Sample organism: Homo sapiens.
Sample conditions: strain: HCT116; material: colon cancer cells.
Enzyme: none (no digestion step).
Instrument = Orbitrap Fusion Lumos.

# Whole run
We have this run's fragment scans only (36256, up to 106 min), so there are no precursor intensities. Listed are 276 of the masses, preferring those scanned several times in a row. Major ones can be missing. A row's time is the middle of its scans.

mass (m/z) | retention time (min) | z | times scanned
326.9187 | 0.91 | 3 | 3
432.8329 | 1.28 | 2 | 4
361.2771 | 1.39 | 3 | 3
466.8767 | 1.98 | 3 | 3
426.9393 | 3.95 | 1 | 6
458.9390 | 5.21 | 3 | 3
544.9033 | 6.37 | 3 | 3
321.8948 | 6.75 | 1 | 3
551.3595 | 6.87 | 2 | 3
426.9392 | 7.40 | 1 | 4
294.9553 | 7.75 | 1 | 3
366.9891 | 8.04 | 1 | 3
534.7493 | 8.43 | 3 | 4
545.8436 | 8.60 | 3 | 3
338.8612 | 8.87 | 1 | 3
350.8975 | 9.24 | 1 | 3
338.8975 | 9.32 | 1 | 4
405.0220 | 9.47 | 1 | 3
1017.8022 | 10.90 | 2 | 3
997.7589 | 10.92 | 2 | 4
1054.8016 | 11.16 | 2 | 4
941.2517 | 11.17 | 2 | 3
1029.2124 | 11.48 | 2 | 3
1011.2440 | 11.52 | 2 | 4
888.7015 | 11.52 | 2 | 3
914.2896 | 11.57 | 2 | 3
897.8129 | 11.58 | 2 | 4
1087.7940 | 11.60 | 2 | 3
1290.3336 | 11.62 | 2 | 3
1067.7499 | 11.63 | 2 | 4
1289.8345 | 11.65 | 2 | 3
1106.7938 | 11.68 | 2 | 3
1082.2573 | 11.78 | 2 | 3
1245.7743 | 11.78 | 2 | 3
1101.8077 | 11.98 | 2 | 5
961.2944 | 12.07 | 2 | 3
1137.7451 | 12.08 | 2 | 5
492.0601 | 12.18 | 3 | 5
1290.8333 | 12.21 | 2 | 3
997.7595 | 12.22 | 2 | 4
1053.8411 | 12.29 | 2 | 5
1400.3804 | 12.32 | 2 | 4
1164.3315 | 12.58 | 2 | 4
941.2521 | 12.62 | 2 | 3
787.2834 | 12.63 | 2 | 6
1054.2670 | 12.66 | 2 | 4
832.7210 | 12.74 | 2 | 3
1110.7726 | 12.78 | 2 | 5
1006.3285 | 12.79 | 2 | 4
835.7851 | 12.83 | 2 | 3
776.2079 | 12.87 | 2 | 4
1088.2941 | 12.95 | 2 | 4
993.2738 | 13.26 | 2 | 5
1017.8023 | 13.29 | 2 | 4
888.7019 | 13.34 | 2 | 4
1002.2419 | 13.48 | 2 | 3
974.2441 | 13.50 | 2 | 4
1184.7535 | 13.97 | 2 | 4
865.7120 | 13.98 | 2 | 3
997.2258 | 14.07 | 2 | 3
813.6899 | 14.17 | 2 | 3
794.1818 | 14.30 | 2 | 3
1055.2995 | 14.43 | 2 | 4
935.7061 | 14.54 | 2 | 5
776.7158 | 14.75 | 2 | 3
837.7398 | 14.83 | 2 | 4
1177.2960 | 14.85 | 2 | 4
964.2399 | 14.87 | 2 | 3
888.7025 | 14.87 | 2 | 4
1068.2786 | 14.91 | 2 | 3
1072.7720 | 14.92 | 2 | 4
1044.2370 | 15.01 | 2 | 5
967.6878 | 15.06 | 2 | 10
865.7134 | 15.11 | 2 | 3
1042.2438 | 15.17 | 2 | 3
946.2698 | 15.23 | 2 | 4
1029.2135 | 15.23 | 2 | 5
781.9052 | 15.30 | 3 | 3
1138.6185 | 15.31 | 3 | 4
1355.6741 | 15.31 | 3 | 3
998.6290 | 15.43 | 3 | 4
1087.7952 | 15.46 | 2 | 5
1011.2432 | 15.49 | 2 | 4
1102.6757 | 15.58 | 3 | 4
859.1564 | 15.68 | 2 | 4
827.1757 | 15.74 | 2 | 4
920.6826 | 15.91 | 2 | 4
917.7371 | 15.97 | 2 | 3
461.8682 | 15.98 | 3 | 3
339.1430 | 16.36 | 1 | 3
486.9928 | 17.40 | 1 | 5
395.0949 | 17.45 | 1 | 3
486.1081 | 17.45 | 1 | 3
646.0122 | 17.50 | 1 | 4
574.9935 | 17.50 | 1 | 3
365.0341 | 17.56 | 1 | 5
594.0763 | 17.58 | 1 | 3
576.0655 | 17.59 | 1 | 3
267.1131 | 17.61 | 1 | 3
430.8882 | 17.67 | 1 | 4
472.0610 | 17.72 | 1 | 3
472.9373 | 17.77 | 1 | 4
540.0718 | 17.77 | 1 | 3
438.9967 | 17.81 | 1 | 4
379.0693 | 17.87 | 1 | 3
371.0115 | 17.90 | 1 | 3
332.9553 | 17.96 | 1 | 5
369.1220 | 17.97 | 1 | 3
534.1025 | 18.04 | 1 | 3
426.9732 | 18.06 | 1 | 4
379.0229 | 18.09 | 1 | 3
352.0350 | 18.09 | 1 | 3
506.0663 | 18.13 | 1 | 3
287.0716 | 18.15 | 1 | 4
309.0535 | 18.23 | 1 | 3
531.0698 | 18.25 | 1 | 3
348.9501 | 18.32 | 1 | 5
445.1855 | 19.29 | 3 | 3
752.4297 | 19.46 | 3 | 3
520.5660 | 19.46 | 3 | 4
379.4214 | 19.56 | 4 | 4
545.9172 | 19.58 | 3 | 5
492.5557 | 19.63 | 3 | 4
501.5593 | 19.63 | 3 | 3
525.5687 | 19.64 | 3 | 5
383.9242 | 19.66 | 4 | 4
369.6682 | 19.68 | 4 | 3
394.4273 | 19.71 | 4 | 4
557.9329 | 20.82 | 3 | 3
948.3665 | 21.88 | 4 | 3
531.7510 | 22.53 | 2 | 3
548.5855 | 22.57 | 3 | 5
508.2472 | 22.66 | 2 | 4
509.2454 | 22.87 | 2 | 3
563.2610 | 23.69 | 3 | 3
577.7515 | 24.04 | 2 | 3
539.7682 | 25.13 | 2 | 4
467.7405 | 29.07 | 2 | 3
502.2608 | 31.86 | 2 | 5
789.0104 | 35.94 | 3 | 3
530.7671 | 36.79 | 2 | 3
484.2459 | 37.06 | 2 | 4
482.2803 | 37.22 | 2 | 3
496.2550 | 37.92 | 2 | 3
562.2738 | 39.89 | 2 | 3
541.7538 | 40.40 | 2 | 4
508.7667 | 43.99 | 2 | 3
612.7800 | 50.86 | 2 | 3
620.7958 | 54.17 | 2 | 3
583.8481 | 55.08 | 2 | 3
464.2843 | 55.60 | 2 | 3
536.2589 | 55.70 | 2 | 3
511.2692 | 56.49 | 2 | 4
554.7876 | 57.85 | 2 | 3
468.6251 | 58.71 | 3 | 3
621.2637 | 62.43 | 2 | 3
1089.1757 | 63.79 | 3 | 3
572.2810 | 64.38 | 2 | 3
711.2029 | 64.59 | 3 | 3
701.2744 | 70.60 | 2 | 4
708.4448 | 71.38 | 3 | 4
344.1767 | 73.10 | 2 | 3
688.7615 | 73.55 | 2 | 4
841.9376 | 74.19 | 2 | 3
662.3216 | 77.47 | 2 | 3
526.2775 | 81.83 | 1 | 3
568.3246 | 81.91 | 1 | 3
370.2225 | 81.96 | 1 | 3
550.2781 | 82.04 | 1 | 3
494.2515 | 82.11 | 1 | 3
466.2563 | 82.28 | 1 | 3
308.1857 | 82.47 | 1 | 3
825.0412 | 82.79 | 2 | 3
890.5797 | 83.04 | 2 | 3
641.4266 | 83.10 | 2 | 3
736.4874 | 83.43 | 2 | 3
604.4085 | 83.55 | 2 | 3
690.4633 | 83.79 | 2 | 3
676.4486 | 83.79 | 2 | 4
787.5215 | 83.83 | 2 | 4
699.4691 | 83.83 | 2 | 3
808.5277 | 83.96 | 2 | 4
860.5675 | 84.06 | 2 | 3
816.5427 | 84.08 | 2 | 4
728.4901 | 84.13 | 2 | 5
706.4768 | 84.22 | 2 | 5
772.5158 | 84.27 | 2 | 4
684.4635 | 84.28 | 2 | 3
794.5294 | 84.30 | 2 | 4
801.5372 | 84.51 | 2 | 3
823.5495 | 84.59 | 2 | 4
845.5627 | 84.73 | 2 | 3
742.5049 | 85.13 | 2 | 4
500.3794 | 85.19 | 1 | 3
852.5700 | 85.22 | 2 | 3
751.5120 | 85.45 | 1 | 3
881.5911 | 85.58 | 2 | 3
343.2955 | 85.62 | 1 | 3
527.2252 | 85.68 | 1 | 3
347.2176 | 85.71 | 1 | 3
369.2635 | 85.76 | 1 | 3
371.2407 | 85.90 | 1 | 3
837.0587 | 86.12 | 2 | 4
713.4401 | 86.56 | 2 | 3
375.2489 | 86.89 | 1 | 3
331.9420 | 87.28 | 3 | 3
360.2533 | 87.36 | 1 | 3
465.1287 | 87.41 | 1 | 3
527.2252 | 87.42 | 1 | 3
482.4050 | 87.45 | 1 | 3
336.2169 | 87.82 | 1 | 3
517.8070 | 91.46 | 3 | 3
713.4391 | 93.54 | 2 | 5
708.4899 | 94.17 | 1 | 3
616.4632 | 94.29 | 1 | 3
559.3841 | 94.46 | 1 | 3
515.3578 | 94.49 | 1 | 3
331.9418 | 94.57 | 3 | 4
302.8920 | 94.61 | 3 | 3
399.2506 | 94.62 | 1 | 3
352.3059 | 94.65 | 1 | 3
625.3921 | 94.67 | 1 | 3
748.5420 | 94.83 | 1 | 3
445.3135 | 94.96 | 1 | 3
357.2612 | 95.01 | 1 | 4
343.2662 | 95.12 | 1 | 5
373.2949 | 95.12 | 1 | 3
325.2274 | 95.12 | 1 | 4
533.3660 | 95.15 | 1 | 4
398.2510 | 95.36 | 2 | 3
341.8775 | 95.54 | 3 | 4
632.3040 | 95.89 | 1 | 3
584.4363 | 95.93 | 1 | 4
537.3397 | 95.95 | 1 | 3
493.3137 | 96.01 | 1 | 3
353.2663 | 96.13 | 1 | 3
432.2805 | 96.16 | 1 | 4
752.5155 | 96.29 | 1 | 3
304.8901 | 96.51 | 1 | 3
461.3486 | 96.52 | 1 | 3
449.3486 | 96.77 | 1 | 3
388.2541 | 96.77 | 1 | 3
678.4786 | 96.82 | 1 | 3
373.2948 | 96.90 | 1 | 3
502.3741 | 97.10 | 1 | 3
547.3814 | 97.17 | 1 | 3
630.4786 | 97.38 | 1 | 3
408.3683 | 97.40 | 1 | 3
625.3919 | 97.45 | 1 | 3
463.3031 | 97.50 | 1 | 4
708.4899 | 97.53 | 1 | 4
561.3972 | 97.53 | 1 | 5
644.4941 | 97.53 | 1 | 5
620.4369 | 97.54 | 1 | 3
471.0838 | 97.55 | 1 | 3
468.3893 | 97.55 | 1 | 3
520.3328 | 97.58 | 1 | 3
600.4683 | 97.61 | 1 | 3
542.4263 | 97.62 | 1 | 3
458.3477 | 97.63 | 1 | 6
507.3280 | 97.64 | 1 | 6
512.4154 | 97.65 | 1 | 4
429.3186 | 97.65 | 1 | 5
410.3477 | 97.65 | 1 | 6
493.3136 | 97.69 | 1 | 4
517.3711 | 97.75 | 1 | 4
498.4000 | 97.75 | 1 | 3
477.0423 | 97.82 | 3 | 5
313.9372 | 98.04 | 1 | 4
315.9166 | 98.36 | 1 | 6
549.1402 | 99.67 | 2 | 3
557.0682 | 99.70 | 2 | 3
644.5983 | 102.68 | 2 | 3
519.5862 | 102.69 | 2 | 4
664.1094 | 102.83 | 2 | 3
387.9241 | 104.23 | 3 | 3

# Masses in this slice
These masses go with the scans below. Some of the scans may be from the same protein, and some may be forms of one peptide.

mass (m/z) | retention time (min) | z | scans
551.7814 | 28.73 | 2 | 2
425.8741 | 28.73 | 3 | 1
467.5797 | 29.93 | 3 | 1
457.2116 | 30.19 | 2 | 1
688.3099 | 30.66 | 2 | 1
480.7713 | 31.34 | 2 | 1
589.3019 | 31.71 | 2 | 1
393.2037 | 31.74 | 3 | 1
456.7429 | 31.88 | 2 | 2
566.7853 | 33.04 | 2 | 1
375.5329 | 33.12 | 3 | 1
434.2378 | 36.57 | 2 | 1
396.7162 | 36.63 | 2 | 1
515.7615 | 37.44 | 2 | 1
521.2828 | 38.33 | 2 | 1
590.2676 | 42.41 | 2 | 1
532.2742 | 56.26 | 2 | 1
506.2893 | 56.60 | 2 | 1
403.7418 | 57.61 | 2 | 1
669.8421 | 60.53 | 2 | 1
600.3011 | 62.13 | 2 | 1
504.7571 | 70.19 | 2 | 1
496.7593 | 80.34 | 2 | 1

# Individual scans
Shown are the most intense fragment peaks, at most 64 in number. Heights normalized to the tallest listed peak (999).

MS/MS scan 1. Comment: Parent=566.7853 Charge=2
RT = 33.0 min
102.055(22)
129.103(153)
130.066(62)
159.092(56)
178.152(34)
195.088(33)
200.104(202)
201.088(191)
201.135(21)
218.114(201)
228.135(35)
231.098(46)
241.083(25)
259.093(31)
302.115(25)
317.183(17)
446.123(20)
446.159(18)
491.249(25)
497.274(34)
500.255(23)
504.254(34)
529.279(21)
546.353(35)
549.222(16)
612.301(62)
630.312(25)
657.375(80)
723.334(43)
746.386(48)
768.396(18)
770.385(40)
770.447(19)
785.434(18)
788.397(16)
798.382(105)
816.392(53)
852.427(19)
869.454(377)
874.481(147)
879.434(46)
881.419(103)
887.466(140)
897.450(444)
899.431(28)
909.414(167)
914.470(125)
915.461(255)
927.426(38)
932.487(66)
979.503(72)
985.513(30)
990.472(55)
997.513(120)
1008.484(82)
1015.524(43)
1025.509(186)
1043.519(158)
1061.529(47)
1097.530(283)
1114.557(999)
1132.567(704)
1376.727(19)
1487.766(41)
Assignment: EEKKDWVQA
P(correct): 0.99
Source protein: FYVE, RhoGEF and PH domain-containing protein 1 (FGD1, P98174)
Labelled peaks: 102.055 (a1); 159.092 (immonium W); 200.104 (y2-18); 201.088 (y2-17); 218.114 (y2); 231.098 (a2); 241.083 (b2-18); 259.093 (b2); 317.183 (y3); 497.274 (b4-18); 529.279 (internal KDWV); 612.301 (b5-18); 630.312 (b5); 746.386 (y6); 788.397 (a6); 798.382 (b6-18); 816.392 (b6); 874.481 (y7); 887.466 (a7); 897.450 (b7-18); 915.461 (b7); 985.513 (y8-18); 1015.524 (a8); 1025.509 (b8-18); 1043.519 (b8); 1132.567 (prec)

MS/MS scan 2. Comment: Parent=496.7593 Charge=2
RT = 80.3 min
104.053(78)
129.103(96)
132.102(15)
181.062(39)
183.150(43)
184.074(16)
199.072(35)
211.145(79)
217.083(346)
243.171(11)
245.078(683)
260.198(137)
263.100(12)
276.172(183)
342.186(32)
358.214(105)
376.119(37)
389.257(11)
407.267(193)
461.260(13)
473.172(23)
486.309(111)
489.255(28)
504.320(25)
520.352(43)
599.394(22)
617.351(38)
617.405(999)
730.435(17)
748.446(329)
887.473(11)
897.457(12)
Assignment: DEMPIFKL
P(correct): 0.99
Source protein: E3 ubiquitin-protein ligase DZIP3 (DZIP3, Q86Y13)
Labelled peaks: 104.053 (immonium M); 132.102 (y1); 183.150 (internal PI-28); 211.145 (internal PI); 217.083 (a2); 243.171 (y2-17); 245.078 (b2); 260.198 (y2); 276.172 (internal FK); 342.186 (internal MPI); 358.214 (internal PIF); 376.119 (b3); 389.257 (y3-18); 407.267 (y3); 473.172 (b4); 486.309 (internal PIFK); 489.255 (internal MPIF); 520.352 (y4); 617.405 (y5); 748.446 (y6)

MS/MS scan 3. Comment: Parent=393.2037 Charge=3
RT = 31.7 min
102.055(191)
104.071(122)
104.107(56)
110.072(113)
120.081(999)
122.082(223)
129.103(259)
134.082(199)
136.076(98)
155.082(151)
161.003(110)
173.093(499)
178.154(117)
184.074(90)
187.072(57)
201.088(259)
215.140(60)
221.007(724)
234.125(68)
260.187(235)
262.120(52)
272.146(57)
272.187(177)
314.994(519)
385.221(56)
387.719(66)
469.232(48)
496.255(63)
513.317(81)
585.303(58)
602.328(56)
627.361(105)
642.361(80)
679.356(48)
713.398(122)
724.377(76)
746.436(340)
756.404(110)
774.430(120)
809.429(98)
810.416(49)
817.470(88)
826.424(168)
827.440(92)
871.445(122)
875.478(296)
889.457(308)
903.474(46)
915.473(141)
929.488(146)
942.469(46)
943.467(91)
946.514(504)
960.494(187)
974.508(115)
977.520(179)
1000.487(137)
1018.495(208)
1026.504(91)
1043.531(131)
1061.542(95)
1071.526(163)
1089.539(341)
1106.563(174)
Assignment: AEIRDKNFNA
P(correct): 0.99
Source protein: Vacuolar protein sorting-associated protein 33A (VPS33A, Q96AX1)
Labelled peaks: 102.055 (immonium E); 120.081 (immonium F); 173.093 (a2); 187.072 (y2-17); 201.088 (b2); 385.221 (internal IRD); 513.317 (internal IRDK); 585.303 (b5); 713.398 (b6); 809.429 (b7-18); 810.416 (b7-17); 827.440 (b7); 946.514 (a8); 960.494 (y8-17); 974.508 (b8); 977.520 (y8); 1071.526 (b9-17); 1089.539 (y9-17); 1106.563 (y9)

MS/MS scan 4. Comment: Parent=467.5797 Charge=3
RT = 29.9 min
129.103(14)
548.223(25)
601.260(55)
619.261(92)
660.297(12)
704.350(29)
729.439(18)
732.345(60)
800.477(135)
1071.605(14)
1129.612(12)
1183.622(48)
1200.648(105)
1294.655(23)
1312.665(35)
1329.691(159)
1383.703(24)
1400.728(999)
Assignment: AEERDVGRLREA
P(correct): 0.90
Source protein: Deoxyhypusine hydroxylase (DOHH, Q9BU89)
Labelled peaks: 601.260 (b5); 800.477 (y7); 1071.605 (y9); 1183.622 (y10-17); 1200.648 (y10); 1294.655 (b11-17); 1312.665 (y11-17); 1329.691 (y11); 1400.728 (prec)

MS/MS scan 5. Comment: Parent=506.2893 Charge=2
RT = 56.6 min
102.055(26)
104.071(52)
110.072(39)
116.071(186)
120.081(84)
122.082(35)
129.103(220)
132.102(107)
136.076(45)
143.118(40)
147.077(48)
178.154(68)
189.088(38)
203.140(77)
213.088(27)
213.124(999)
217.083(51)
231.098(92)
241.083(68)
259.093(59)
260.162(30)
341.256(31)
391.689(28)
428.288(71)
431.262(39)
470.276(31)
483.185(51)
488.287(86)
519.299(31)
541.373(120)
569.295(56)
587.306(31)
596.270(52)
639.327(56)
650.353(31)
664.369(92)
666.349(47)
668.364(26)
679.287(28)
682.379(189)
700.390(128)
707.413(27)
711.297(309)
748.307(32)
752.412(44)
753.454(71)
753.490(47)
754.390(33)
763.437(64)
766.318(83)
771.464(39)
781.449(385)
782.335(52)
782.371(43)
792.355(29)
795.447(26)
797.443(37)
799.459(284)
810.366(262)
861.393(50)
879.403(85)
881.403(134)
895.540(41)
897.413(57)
Assignment: EELSKLVPP
P(correct): 0.99
Source protein: Calcium-transporting ATPase type 2C member 1 (ATP2C1, P98194)
Labelled peaks: 102.055 (a1); 116.071 (y1); 213.124 (y2); 231.098 (a2); 241.083 (b2-18); 259.093 (b2); 341.256 (internal KLV); 428.288 (internal SKLV); 569.295 (b5-18); 587.306 (b5); 682.379 (b6-18); 700.390 (b6); 753.490 (y7); 771.464 (a7); 781.449 (b7-18); 799.459 (b7)

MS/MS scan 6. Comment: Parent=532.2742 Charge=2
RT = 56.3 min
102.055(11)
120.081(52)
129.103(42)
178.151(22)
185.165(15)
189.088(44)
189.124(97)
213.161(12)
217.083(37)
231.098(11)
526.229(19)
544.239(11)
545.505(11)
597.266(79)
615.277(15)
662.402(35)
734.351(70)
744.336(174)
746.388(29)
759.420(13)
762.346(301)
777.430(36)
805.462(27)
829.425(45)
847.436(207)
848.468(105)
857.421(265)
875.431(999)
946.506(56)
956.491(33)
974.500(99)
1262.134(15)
Assignment: EEERAFLVA
P(correct): 0.99
Source protein: E3 ubiquitin-protein ligase RNF31 (RNF31, Q96EP0)
Labelled peaks: 102.055 (a1); 120.081 (immonium F); 185.165 (internal LV-28); 189.124 (y2); 213.161 (internal LV); 231.098 (a2); 526.229 (b4-18); 544.239 (b4); 597.266 (b5-18); 615.277 (b5); 734.351 (a6); 744.336 (b6-18); 762.346 (b6); 805.462 (y7); 847.436 (a7); 857.421 (b7-18); 875.431 (b7); 946.506 (a8); 956.491 (b8-18); 974.500 (b8)

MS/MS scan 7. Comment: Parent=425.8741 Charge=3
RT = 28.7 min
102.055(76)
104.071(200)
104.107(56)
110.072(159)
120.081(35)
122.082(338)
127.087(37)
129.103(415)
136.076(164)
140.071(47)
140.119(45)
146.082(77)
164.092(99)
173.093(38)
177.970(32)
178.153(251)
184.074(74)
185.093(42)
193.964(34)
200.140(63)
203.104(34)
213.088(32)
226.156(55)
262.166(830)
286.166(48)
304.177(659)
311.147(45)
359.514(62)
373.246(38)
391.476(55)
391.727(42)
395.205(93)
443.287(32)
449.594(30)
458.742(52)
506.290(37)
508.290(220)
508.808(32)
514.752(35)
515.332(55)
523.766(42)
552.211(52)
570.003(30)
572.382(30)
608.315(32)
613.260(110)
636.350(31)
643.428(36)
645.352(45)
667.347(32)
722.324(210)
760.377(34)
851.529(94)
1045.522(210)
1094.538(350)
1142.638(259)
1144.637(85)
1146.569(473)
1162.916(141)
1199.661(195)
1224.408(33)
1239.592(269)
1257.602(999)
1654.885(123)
Assignment: ETERDHLRGY
P(correct): 0.99
Source protein: Centromere-associated protein E (CENPE, Q02224)
Labelled peaks: 102.055 (a1); 110.072 (immonium H); 136.076 (immonium Y); 203.104 (a2); 213.088 (b2-18); 395.205 (y3); 458.742 (y7^2); 508.290 (y4); 514.752 (y8-17^2); 613.260 (b5-18); 645.352 (y5); 760.377 (y6); 1045.522 (y8); 1094.538 (b9); 1146.569 (y9)

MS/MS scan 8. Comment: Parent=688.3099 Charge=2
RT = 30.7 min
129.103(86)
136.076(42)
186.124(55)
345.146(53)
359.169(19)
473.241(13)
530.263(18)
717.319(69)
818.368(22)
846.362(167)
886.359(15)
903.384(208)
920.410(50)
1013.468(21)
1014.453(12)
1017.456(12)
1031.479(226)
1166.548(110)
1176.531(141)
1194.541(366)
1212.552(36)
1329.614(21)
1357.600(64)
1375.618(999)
Assignment: RSDTEQEGKYY
P(correct): 0.99
Source protein: THO complex subunit 5 (THOC5, Q13769)
Labelled peaks: 136.076 (immonium Y); 186.124 (internal GK); 345.146 (y2); 359.169 (b3); 473.241 (y3); 530.263 (y4); 717.319 (b6); 818.368 (a7); 846.362 (b7); 886.359 (b8-17); 903.384 (b8); 1013.468 (b9-18); 1014.453 (b9-17); 1017.456 (y8); 1031.479 (b9); 1166.548 (a10); 1176.531 (b10-18); 1194.541 (b10); 1375.618 (prec)

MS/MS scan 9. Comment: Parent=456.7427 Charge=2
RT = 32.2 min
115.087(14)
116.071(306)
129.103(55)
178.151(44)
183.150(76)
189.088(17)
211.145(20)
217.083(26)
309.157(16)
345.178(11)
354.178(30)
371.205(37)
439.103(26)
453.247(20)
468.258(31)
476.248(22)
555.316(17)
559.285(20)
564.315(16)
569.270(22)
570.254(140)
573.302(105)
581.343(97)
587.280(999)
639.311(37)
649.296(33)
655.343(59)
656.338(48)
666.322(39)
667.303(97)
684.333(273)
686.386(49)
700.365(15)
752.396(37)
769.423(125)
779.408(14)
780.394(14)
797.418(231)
Assignment: SEKGGQPLP
P(correct): 0.95
Source protein: Gametogenetin-binding protein 2 (GGNBP2, Q9H3C7)
Labelled peaks: 116.071 (y1); 189.088 (a2); 211.145 (y2-18); 217.083 (b2); 345.178 (b3); 371.205 (internal KGGQ); 559.285 (a6); 569.270 (b6-18); 570.254 (b6-17); 587.280 (b6); 656.338 (a7); 666.322 (b7-18); 667.303 (b7-17); 684.333 (b7); 769.423 (a8); 779.408 (b8-18); 780.394 (b8-17); 797.418 (b8)

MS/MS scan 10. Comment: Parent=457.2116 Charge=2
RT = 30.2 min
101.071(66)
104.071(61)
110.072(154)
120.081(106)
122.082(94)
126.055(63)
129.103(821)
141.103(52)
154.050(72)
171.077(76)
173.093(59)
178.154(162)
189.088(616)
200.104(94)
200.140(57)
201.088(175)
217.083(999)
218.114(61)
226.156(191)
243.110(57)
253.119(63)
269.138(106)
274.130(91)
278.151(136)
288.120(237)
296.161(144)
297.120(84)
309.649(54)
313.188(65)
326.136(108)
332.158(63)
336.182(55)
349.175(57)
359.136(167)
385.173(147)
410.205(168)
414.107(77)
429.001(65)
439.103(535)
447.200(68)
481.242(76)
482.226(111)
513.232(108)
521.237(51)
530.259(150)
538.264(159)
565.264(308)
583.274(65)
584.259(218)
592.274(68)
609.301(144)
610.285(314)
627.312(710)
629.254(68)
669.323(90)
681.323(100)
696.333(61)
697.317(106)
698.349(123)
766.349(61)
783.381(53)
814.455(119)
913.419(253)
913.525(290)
Assignment: SELHGHSF
P(correct): 0.95
Source protein: MTOR-associated protein MEAK7 (MEAK7, Q6P9B6)
Labelled peaks: 110.072 (immonium H); 120.081 (immonium F); 189.088 (a2); 217.083 (b2); 253.119 (y2); 349.175 (y6^2); 447.200 (y4); 584.259 (y5); 913.419 (prec)
Further peaks fit a co-eluting peptide: SEAPPTNQA [z=2] - 218.114 (y2); 288.120 (b3); 332.158 (y3); 385.173 (b4); 482.226 (b5); 530.259 (y5); 583.274 (b6); 627.312 (y6); 697.317 (b7); 698.349 (y7)

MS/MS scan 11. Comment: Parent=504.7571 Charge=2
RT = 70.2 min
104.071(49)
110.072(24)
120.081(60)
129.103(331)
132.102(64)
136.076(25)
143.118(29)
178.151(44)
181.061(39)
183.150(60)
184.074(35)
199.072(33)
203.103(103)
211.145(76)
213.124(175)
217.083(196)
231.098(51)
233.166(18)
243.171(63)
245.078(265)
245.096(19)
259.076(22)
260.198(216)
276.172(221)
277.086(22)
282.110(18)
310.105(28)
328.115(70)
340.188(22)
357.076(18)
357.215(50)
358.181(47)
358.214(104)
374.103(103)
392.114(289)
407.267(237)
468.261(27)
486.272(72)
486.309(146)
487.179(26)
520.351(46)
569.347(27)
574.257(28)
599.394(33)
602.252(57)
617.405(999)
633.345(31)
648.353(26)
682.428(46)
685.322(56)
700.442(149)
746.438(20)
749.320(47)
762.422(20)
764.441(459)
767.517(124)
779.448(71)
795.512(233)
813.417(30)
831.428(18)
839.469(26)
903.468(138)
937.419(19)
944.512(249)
Compared with scan 2, this peptide measures about 16.00 Da heavier. Recurring here: scan 2's b2, y1, y2, y3, y4 and y5. Shifted by that mass: scan 2's b3 to 392.114, y6 to 764.441.
Assignment: DEM[Oxidation]PIFKL
P(correct): 0.99
Source protein: E3 ubiquitin-protein ligase DZIP3 (DZIP3, Q86Y13)
Labelled peaks: 120.081 (immonium F); 132.102 (y1); 183.150 (internal PI-28); 211.145 (internal PI); 217.083 (a2); 243.171 (y2-17); 245.078 (b2); 245.096 (internal M[Oxidation]P); 259.076 (internal EM[Oxidation]-18); 260.198 (y2); 276.172 (internal FK); 277.086 (internal EM[Oxidation]); 328.115 (b3-64); 358.181 (internal M[Oxidation]PI); 358.214 (internal PIF); 374.103 (b3-18); 392.114 (b3); 407.267 (y3); 486.309 (internal PIFK); 520.351 (y4); 574.257 (a5); 602.252 (b5); 617.405 (y5); 685.322 (b6-64); 700.442 (y6-64); 749.320 (b6); 764.441 (y6); 813.417 (b7-64)

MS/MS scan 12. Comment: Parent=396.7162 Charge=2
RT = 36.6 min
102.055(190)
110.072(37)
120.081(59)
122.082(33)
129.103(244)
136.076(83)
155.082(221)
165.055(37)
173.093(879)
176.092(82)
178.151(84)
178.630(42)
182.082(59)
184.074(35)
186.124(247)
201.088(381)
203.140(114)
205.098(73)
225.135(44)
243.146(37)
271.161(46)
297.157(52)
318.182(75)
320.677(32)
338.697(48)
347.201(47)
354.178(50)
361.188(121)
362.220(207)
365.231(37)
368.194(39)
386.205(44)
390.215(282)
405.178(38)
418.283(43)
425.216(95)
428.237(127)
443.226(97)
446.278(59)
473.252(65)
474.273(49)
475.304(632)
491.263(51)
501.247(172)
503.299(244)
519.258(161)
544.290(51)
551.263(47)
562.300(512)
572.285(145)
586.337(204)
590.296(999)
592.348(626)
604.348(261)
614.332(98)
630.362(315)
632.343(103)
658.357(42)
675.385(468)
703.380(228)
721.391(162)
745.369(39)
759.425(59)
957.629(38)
Assignment: AEGKGFIA
P(correct): 0.99
Source protein: EF-hand calcium-binding domain-containing protein 4B (CRACR2A, Q9BSW2)
Labelled peaks: 102.055 (immonium E); 120.081 (immonium F); 173.093 (a2); 201.088 (b2); 203.140 (y2); 243.146 (internal GKG); 318.182 (internal GFI); 368.194 (b4-18); 386.205 (b4); 390.215 (internal GKGF); 425.216 (b5-18); 443.226 (b5); 446.278 (internal KGFI); 562.300 (a6); 572.285 (b6-18); 590.296 (b6); 592.348 (y6); 675.385 (a7); 703.380 (b7); 721.391 (y7)

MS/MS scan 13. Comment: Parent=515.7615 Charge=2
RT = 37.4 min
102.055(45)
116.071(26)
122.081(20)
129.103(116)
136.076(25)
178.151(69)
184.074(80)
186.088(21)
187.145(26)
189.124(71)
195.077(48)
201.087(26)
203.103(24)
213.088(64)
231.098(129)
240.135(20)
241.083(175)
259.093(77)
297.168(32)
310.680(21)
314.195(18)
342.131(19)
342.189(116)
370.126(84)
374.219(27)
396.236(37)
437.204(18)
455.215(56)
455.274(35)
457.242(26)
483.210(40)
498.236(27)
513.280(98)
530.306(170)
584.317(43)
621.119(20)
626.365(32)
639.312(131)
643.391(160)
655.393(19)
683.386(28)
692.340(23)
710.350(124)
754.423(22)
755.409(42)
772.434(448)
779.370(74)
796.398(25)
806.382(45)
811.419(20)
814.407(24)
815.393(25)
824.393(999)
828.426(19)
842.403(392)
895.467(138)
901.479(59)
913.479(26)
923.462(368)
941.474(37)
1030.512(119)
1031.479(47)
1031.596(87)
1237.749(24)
Assignment: EEEIRANVA
P(correct): 0.99
Source protein: Syntenin-1 (SDCBP, O00560)
Labelled peaks: 102.055 (a1); 186.088 (internal AN); 189.124 (y2); 231.098 (a2); 241.083 (b2-18); 259.093 (b2); 342.189 (internal RAN); 370.126 (b3-18); 455.274 (internal IRAN); 483.210 (b4-18); 513.280 (y5-17); 530.306 (y5); 626.365 (y6-17); 639.312 (b5-18); 643.391 (y6); 710.350 (b6-18); 754.423 (y7-18); 755.409 (y7-17); 772.434 (y7); 814.407 (a7); 824.393 (b7-18); 842.403 (b7); 901.479 (y8); 913.479 (a8); 923.462 (b8-18); 941.474 (b8)

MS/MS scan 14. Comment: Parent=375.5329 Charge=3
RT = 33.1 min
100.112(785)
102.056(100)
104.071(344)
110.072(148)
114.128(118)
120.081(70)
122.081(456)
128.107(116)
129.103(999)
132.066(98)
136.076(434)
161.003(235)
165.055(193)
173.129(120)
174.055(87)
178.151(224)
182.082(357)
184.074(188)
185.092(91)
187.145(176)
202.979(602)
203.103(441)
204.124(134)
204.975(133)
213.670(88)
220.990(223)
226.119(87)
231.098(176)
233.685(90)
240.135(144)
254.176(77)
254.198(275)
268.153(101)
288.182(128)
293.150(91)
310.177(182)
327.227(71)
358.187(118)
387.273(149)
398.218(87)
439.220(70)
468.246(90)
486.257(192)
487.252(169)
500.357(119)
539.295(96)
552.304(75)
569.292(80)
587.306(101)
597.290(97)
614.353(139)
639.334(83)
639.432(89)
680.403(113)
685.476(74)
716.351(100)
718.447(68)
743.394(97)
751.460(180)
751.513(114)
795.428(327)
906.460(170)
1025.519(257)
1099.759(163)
Assignment: VTEDKLEKY
P(correct): 0.99
Source protein: RecQ-like DNA helicase BLM (BLM, P54132)
Labelled peaks: 102.056 (immonium E); 136.076 (immonium Y); 173.129 (a2); 182.082 (y1); 293.150 (y2-17); 310.177 (y2); 398.218 (y6^2); 439.220 (y3); 552.304 (y4); 680.403 (y5); 795.428 (y6); 906.460 (y7-18); 1025.519 (y8)

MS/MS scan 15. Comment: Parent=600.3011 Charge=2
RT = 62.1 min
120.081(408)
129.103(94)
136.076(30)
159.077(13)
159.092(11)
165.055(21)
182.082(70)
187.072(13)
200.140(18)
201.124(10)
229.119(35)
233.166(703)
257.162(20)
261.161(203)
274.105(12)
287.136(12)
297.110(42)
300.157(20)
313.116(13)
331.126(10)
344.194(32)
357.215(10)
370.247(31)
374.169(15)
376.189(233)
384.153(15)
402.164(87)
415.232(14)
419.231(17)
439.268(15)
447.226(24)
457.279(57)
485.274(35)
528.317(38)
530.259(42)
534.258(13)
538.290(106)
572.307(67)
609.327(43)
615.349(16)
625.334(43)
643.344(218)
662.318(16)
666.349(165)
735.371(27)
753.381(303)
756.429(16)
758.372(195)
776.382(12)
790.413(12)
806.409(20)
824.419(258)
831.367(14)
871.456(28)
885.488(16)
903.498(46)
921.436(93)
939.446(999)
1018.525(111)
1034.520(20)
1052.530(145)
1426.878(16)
Assignment: FLDASGAKLDY
P(correct): 0.99
Source protein: eIF5-mimic protein 2 (BZW1, Q7L1Q6)
Labelled peaks: 120.081 (immonium F); 136.076 (immonium Y); 159.077 (internal AS); 182.082 (y1); 187.072 (internal DA); 200.140 (internal AK); 201.124 (internal LD-28); 229.119 (internal LD); 233.166 (a2); 257.162 (internal GAK); 261.161 (b2); 274.105 (internal DAS); 287.136 (internal ASGA); 297.110 (y2); 300.157 (internal LDA); 331.126 (internal DASG); 344.194 (internal SGAK); 357.215 (internal KLD); 370.247 (internal GAKL); 376.189 (b3); 419.231 (a4); 447.226 (b4); 534.258 (b5); 538.290 (y4); 609.327 (y5); 662.318 (b7); 666.349 (y6); 735.371 (y7-18); 753.381 (y7); 790.413 (b8); 806.409 (y8-18); 824.419 (y8); 885.488 (b9-18); 903.498 (b9); 921.436 (y9-18); 939.446 (y9); 1018.525 (b10); 1034.520 (y10-18); 1052.530 (y10)

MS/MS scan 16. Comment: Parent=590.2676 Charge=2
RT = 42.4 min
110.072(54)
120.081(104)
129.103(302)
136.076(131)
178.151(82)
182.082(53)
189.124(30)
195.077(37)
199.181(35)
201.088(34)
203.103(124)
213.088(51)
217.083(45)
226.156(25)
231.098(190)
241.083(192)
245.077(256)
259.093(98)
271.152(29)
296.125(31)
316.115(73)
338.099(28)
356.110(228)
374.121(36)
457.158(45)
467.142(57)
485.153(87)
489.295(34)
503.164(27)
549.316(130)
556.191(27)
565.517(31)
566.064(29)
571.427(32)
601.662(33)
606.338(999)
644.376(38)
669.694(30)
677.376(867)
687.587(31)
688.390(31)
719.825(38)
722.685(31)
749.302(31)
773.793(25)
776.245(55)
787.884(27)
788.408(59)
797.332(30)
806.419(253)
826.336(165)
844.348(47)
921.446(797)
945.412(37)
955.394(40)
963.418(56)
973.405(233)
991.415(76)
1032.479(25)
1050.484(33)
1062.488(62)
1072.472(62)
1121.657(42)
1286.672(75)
Assignment: EEDEAGGRFVA
P(correct): 0.99
Source protein: Ubiquitin recognition factor in ER-associated degradation protein 1 (UFD1, Q92890)
Labelled peaks: 120.081 (immonium F); 189.124 (y2); 201.088 (internal EA); 217.083 (internal ED-28); 231.098 (a2); 241.083 (b2-18); 245.077 (internal ED); 259.093 (b2); 271.152 (internal GGR); 316.115 (internal DEA); 356.110 (b3-18); 374.121 (b3); 485.153 (b4-18); 503.164 (b4); 549.316 (y5); 556.191 (b5-18); 606.338 (y6); 677.376 (y7); 788.408 (y8-18); 806.419 (y8); 826.336 (b8-18); 844.348 (b8); 921.446 (y9); 963.418 (a9); 973.405 (b9-18); 991.415 (b9); 1032.479 (y10-18); 1050.484 (y10); 1072.472 (b10-18)

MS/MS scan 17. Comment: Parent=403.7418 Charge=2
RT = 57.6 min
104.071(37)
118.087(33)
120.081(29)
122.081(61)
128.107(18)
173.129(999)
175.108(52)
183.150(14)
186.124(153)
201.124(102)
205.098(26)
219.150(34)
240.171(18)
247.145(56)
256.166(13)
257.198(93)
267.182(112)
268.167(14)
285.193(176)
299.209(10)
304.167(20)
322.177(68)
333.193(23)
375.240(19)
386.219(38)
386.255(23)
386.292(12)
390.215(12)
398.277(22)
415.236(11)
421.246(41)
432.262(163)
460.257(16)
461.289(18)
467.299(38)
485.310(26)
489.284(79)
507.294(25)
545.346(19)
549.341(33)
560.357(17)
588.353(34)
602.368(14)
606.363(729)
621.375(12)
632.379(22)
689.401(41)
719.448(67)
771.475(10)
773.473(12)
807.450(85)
Assignment: SLGKVFGV
P(correct): 0.99
Source protein: RecQ-like DNA helicase BLM (BLM, P54132)
Labelled peaks: 118.087 (y1); 120.081 (immonium F); 173.129 (a2); 175.108 (y2); 186.124 (internal GK); 201.124 (b2); 205.098 (internal FG); 219.150 (internal VF-28); 247.145 (internal VF); 285.193 (internal GKV); 299.209 (internal LGK); 304.167 (y3-18); 322.177 (y3); 375.240 (internal KVF); 398.277 (internal LGKV); 421.246 (y4); 432.262 (internal GKVF); 467.299 (b5-18); 485.310 (b5); 549.341 (y5); 606.363 (y6); 632.379 (b6); 689.401 (b7); 719.448 (y7)

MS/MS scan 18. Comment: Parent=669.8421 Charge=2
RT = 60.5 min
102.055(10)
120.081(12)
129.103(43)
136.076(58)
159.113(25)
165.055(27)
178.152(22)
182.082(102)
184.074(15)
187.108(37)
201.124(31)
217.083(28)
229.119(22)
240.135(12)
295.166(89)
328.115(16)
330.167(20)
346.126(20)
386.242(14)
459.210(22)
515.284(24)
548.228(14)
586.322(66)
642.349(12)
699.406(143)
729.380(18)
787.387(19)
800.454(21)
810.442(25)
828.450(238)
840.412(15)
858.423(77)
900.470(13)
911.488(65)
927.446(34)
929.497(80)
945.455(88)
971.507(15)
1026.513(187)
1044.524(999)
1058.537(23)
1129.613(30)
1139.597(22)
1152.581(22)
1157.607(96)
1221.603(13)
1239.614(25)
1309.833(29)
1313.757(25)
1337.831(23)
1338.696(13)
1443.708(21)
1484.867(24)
Assignment: VSAKEALETDLY
P(correct): 0.99
Source protein: DNA repair protein XRCC4 (XRCC4, Q13426)
Labelled peaks: 102.055 (immonium E); 136.076 (immonium Y); 159.113 (a2); 182.082 (y1); 187.108 (b2); 201.124 (internal DL-28); 217.083 (internal TD); 229.119 (internal DL); 240.135 (b3-18); 295.166 (y2); 328.115 (internal ETD-18); 330.167 (internal TDL); 346.126 (internal ETD); 386.242 (b4); 459.210 (internal LETD); 515.284 (b5); 586.322 (b6); 699.406 (b7); 800.454 (a8); 810.442 (b8-18); 828.450 (b8); 911.488 (b9-18); 929.497 (b9); 1026.513 (b10-18); 1044.524 (b10); 1129.613 (a11); 1139.597 (b11-18); 1152.581 (y10); 1157.607 (b11); 1221.603 (y11-18); 1239.614 (y11)

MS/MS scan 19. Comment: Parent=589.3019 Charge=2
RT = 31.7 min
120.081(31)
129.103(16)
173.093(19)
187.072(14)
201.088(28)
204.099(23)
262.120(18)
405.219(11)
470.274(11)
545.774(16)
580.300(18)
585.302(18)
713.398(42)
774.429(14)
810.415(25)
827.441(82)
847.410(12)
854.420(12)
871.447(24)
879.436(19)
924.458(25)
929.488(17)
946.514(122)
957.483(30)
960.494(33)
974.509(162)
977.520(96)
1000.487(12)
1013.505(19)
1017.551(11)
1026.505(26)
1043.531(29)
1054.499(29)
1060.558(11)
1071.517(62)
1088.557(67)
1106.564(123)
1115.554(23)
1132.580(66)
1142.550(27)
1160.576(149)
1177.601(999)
Same neutral mass as scan 3, at another charge and at about the same time. The peaks in common include scan 3's b2, b5, b6, b7, b8, y8 and y9.
Assignment: AEIRDKNFNA
P(correct): 0.99
Source protein: Vacuolar protein sorting-associated protein 33A (VPS33A, Q96AX1)
Labelled peaks: 120.081 (immonium F); 173.093 (a2); 187.072 (y2-17); 201.088 (b2); 204.099 (y2); 405.219 (b7-18^2); 470.274 (b4); 580.300 (prec-18^2); 585.302 (b5); 713.398 (b6); 810.415 (b7-17); 827.441 (b7); 847.410 (y7-17); 946.514 (a8); 957.483 (b8-17); 960.494 (y8-17); 974.509 (b8); 977.520 (y8); 1060.558 (a9); 1088.557 (b9); 1106.564 (y9); 1177.601 (prec)

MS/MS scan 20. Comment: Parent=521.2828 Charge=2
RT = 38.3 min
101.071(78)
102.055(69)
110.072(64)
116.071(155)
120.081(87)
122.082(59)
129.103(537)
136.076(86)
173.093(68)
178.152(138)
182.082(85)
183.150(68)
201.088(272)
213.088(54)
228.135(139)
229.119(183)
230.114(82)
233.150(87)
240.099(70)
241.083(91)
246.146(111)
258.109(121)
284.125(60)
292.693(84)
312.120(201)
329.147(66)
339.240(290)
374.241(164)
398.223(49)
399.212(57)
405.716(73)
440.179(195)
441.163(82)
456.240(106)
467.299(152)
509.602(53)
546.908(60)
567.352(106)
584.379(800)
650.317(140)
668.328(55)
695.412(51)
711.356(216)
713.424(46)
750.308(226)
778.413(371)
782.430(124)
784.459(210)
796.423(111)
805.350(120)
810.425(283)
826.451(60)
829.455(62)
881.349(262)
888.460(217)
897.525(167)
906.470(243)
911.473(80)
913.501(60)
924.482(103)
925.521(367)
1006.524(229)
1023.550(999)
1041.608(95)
Assignment: QEAEPLKQV
P(correct): 0.99
Source protein: Cip1-interacting zinc finger protein (CIZ1, Q9ULV3)
Labelled peaks: 101.071 (a1); 102.055 (immonium E); 228.135 (y2-18); 229.119 (y2-17); 230.114 (a2); 240.099 (b2-18); 241.083 (b2-17); 246.146 (y2); 258.109 (b2); 292.693 (y5^2); 312.120 (b3-17); 329.147 (b3); 339.240 (internal PLK); 374.241 (y3); 440.179 (b4-18); 441.163 (b4-17); 467.299 (internal PLKQ); 567.352 (y5-17); 584.379 (y5); 650.317 (b6-18); 668.328 (b6); 695.412 (y6-18); 713.424 (y6); 778.413 (b7-18); 784.459 (y7); 796.423 (b7); 906.470 (b8-18); 913.501 (y8); 924.482 (b8)

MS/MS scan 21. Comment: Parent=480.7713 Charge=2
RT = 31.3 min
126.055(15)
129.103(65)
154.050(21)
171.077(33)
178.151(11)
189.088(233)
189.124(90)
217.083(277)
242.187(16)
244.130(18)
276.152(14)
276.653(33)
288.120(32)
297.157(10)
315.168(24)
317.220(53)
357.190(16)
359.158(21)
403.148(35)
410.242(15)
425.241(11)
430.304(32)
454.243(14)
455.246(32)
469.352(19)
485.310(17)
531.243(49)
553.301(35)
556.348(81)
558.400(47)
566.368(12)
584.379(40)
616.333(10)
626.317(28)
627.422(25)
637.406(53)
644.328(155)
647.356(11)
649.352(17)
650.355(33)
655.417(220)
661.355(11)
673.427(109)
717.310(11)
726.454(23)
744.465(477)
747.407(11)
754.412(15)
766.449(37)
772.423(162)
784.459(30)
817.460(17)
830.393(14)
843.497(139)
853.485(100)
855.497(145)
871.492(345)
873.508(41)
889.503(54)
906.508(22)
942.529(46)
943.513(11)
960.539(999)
Assignment: SEADKIKVA
P(correct): 0.99
Source protein: Inosine-5'-monophosphate dehydrogenase 2 (IMPDH2, P12268)
Labelled peaks: 189.088 (a2); 189.124 (y2); 217.083 (b2); 242.187 (internal KI); 244.130 (internal DK); 288.120 (b3); 315.168 (internal ADK); 317.220 (y3); 403.148 (b4); 430.304 (y4); 469.352 (internal KIKV); 485.310 (internal DKIK); 531.243 (b5); 558.400 (y5); 616.333 (a6); 626.317 (b6-18); 644.328 (b6); 655.417 (y6-18); 673.427 (y6); 726.454 (y7-18); 744.465 (y7); 754.412 (b7-18); 772.423 (b7); 843.497 (a8); 853.485 (b8-18); 855.497 (y8-18); 871.492 (b8); 873.508 (y8); 960.539 (prec)

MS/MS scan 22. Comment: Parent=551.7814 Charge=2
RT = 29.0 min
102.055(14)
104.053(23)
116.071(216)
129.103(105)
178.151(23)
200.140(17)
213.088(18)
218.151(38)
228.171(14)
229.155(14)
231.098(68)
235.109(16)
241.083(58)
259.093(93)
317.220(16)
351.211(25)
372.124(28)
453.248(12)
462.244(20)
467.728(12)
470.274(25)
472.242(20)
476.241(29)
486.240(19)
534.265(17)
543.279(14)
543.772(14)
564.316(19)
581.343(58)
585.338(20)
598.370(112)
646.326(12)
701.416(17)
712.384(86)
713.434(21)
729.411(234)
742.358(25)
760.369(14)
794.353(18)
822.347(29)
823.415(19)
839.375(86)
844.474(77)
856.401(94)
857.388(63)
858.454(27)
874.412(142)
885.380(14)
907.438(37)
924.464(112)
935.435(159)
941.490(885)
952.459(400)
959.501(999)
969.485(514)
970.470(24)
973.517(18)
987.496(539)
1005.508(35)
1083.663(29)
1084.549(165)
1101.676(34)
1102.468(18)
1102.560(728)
Assignment: EEMKKNNIP
P(correct): 0.99
Source protein: eIF5-mimic protein 2 (BZW1, Q7L1Q6)
Labelled peaks: 102.055 (a1); 104.053 (immonium M); 116.071 (y1); 229.155 (y2); 231.098 (a2); 241.083 (b2-18); 259.093 (b2); 372.124 (b3-18); 470.274 (internal KNNI); 585.338 (y5); 646.326 (b5); 713.434 (y6); 742.358 (b6-18); 760.369 (b6); 844.474 (y7); 856.401 (b7-18); 857.388 (b7-17); 874.412 (b7); 959.501 (a8); 969.485 (b8-18); 970.470 (b8-17); 973.517 (y8); 987.496 (b8); 1102.560 (prec)

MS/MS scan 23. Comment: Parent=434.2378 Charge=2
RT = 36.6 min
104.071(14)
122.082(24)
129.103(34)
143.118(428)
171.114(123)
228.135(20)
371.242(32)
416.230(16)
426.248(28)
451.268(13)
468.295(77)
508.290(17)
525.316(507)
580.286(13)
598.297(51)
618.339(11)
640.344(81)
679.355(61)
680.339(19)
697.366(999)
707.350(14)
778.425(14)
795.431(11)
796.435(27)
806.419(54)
Assignment: AVGDGPPRV
P(correct): 0.99
Source protein: Epithelial discoidin domain-containing receptor 1 (DDR1, Q08345)
Labelled peaks: 143.118 (a2); 171.114 (b2); 228.135 (b3); 371.242 (y3); 451.268 (y4-17); 468.295 (y4); 508.290 (y5-17); 525.316 (y5); 640.344 (y6); 679.355 (y7-18); 680.339 (y7-17); 697.366 (y7); 778.425 (y8-18); 796.435 (y8)

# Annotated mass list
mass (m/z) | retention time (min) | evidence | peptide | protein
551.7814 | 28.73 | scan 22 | EEMKKNNIP | BZW1
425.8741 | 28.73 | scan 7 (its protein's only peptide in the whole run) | ETERDHLRGY | CENPE (rests on one peptide)
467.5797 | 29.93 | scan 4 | AEERDVGRLREA | DOHH
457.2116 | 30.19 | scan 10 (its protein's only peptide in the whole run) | SELHGHSF | MEAK7 (rests on one peptide)
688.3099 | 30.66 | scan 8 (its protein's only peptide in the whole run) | RSDTEQEGKYY | THOC5 (rests on one peptide)
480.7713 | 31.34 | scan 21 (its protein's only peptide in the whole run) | SEADKIKVA | IMPDH2 (rests on one peptide)
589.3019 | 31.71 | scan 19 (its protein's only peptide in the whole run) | AEIRDKNFNA | VPS33A (rests on one peptide)
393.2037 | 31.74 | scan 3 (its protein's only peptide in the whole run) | AEIRDKNFNA | VPS33A (rests on one peptide)
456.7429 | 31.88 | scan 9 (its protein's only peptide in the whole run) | SEKGGQPLP | GGNBP2 (rests on one peptide)
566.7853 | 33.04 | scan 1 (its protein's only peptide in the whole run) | EEKKDWVQA | FGD1 (rests on one peptide)
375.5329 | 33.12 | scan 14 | VTEDKLEKY | BLM
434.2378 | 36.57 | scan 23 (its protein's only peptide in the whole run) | AVGDGPPRV | DDR1 (rests on one peptide)
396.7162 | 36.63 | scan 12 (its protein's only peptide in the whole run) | AEGKGFIA | CRACR2A (rests on one peptide)
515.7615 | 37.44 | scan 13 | EEEIRANVA | SDCBP
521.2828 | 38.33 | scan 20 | QEAEPLKQV | CIZ1
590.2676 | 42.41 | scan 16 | EEDEAGGRFVA | UFD1
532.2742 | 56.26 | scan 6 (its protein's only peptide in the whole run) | EEERAFLVA | RNF31 (rests on one peptide)
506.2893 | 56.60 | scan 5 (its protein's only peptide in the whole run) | EELSKLVPP | ATP2C1 (rests on one peptide)
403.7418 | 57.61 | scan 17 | SLGKVFGV | BLM
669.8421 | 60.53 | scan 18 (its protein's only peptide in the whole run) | VSAKEALETDLY | XRCC4 (rests on one peptide)
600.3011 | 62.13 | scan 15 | FLDASGAKLDY | BZW1
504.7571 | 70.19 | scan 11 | DEM[Oxidation]PIFKL | DZIP3
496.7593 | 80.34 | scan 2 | DEMPIFKL | DZIP3

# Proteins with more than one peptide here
- Scans 14 and 17: 2 peptides of RecQ-like DNA helicase BLM (BLM, P54132). These scans cover residues 1228-1235 and 1266-1274 of its 1417 residues.
- Scans 15 and 22: 2 peptides of eIF5-mimic protein 2 (BZW1, Q7L1Q6). These scans cover residues 53-63 and 280-288 of its 419 residues.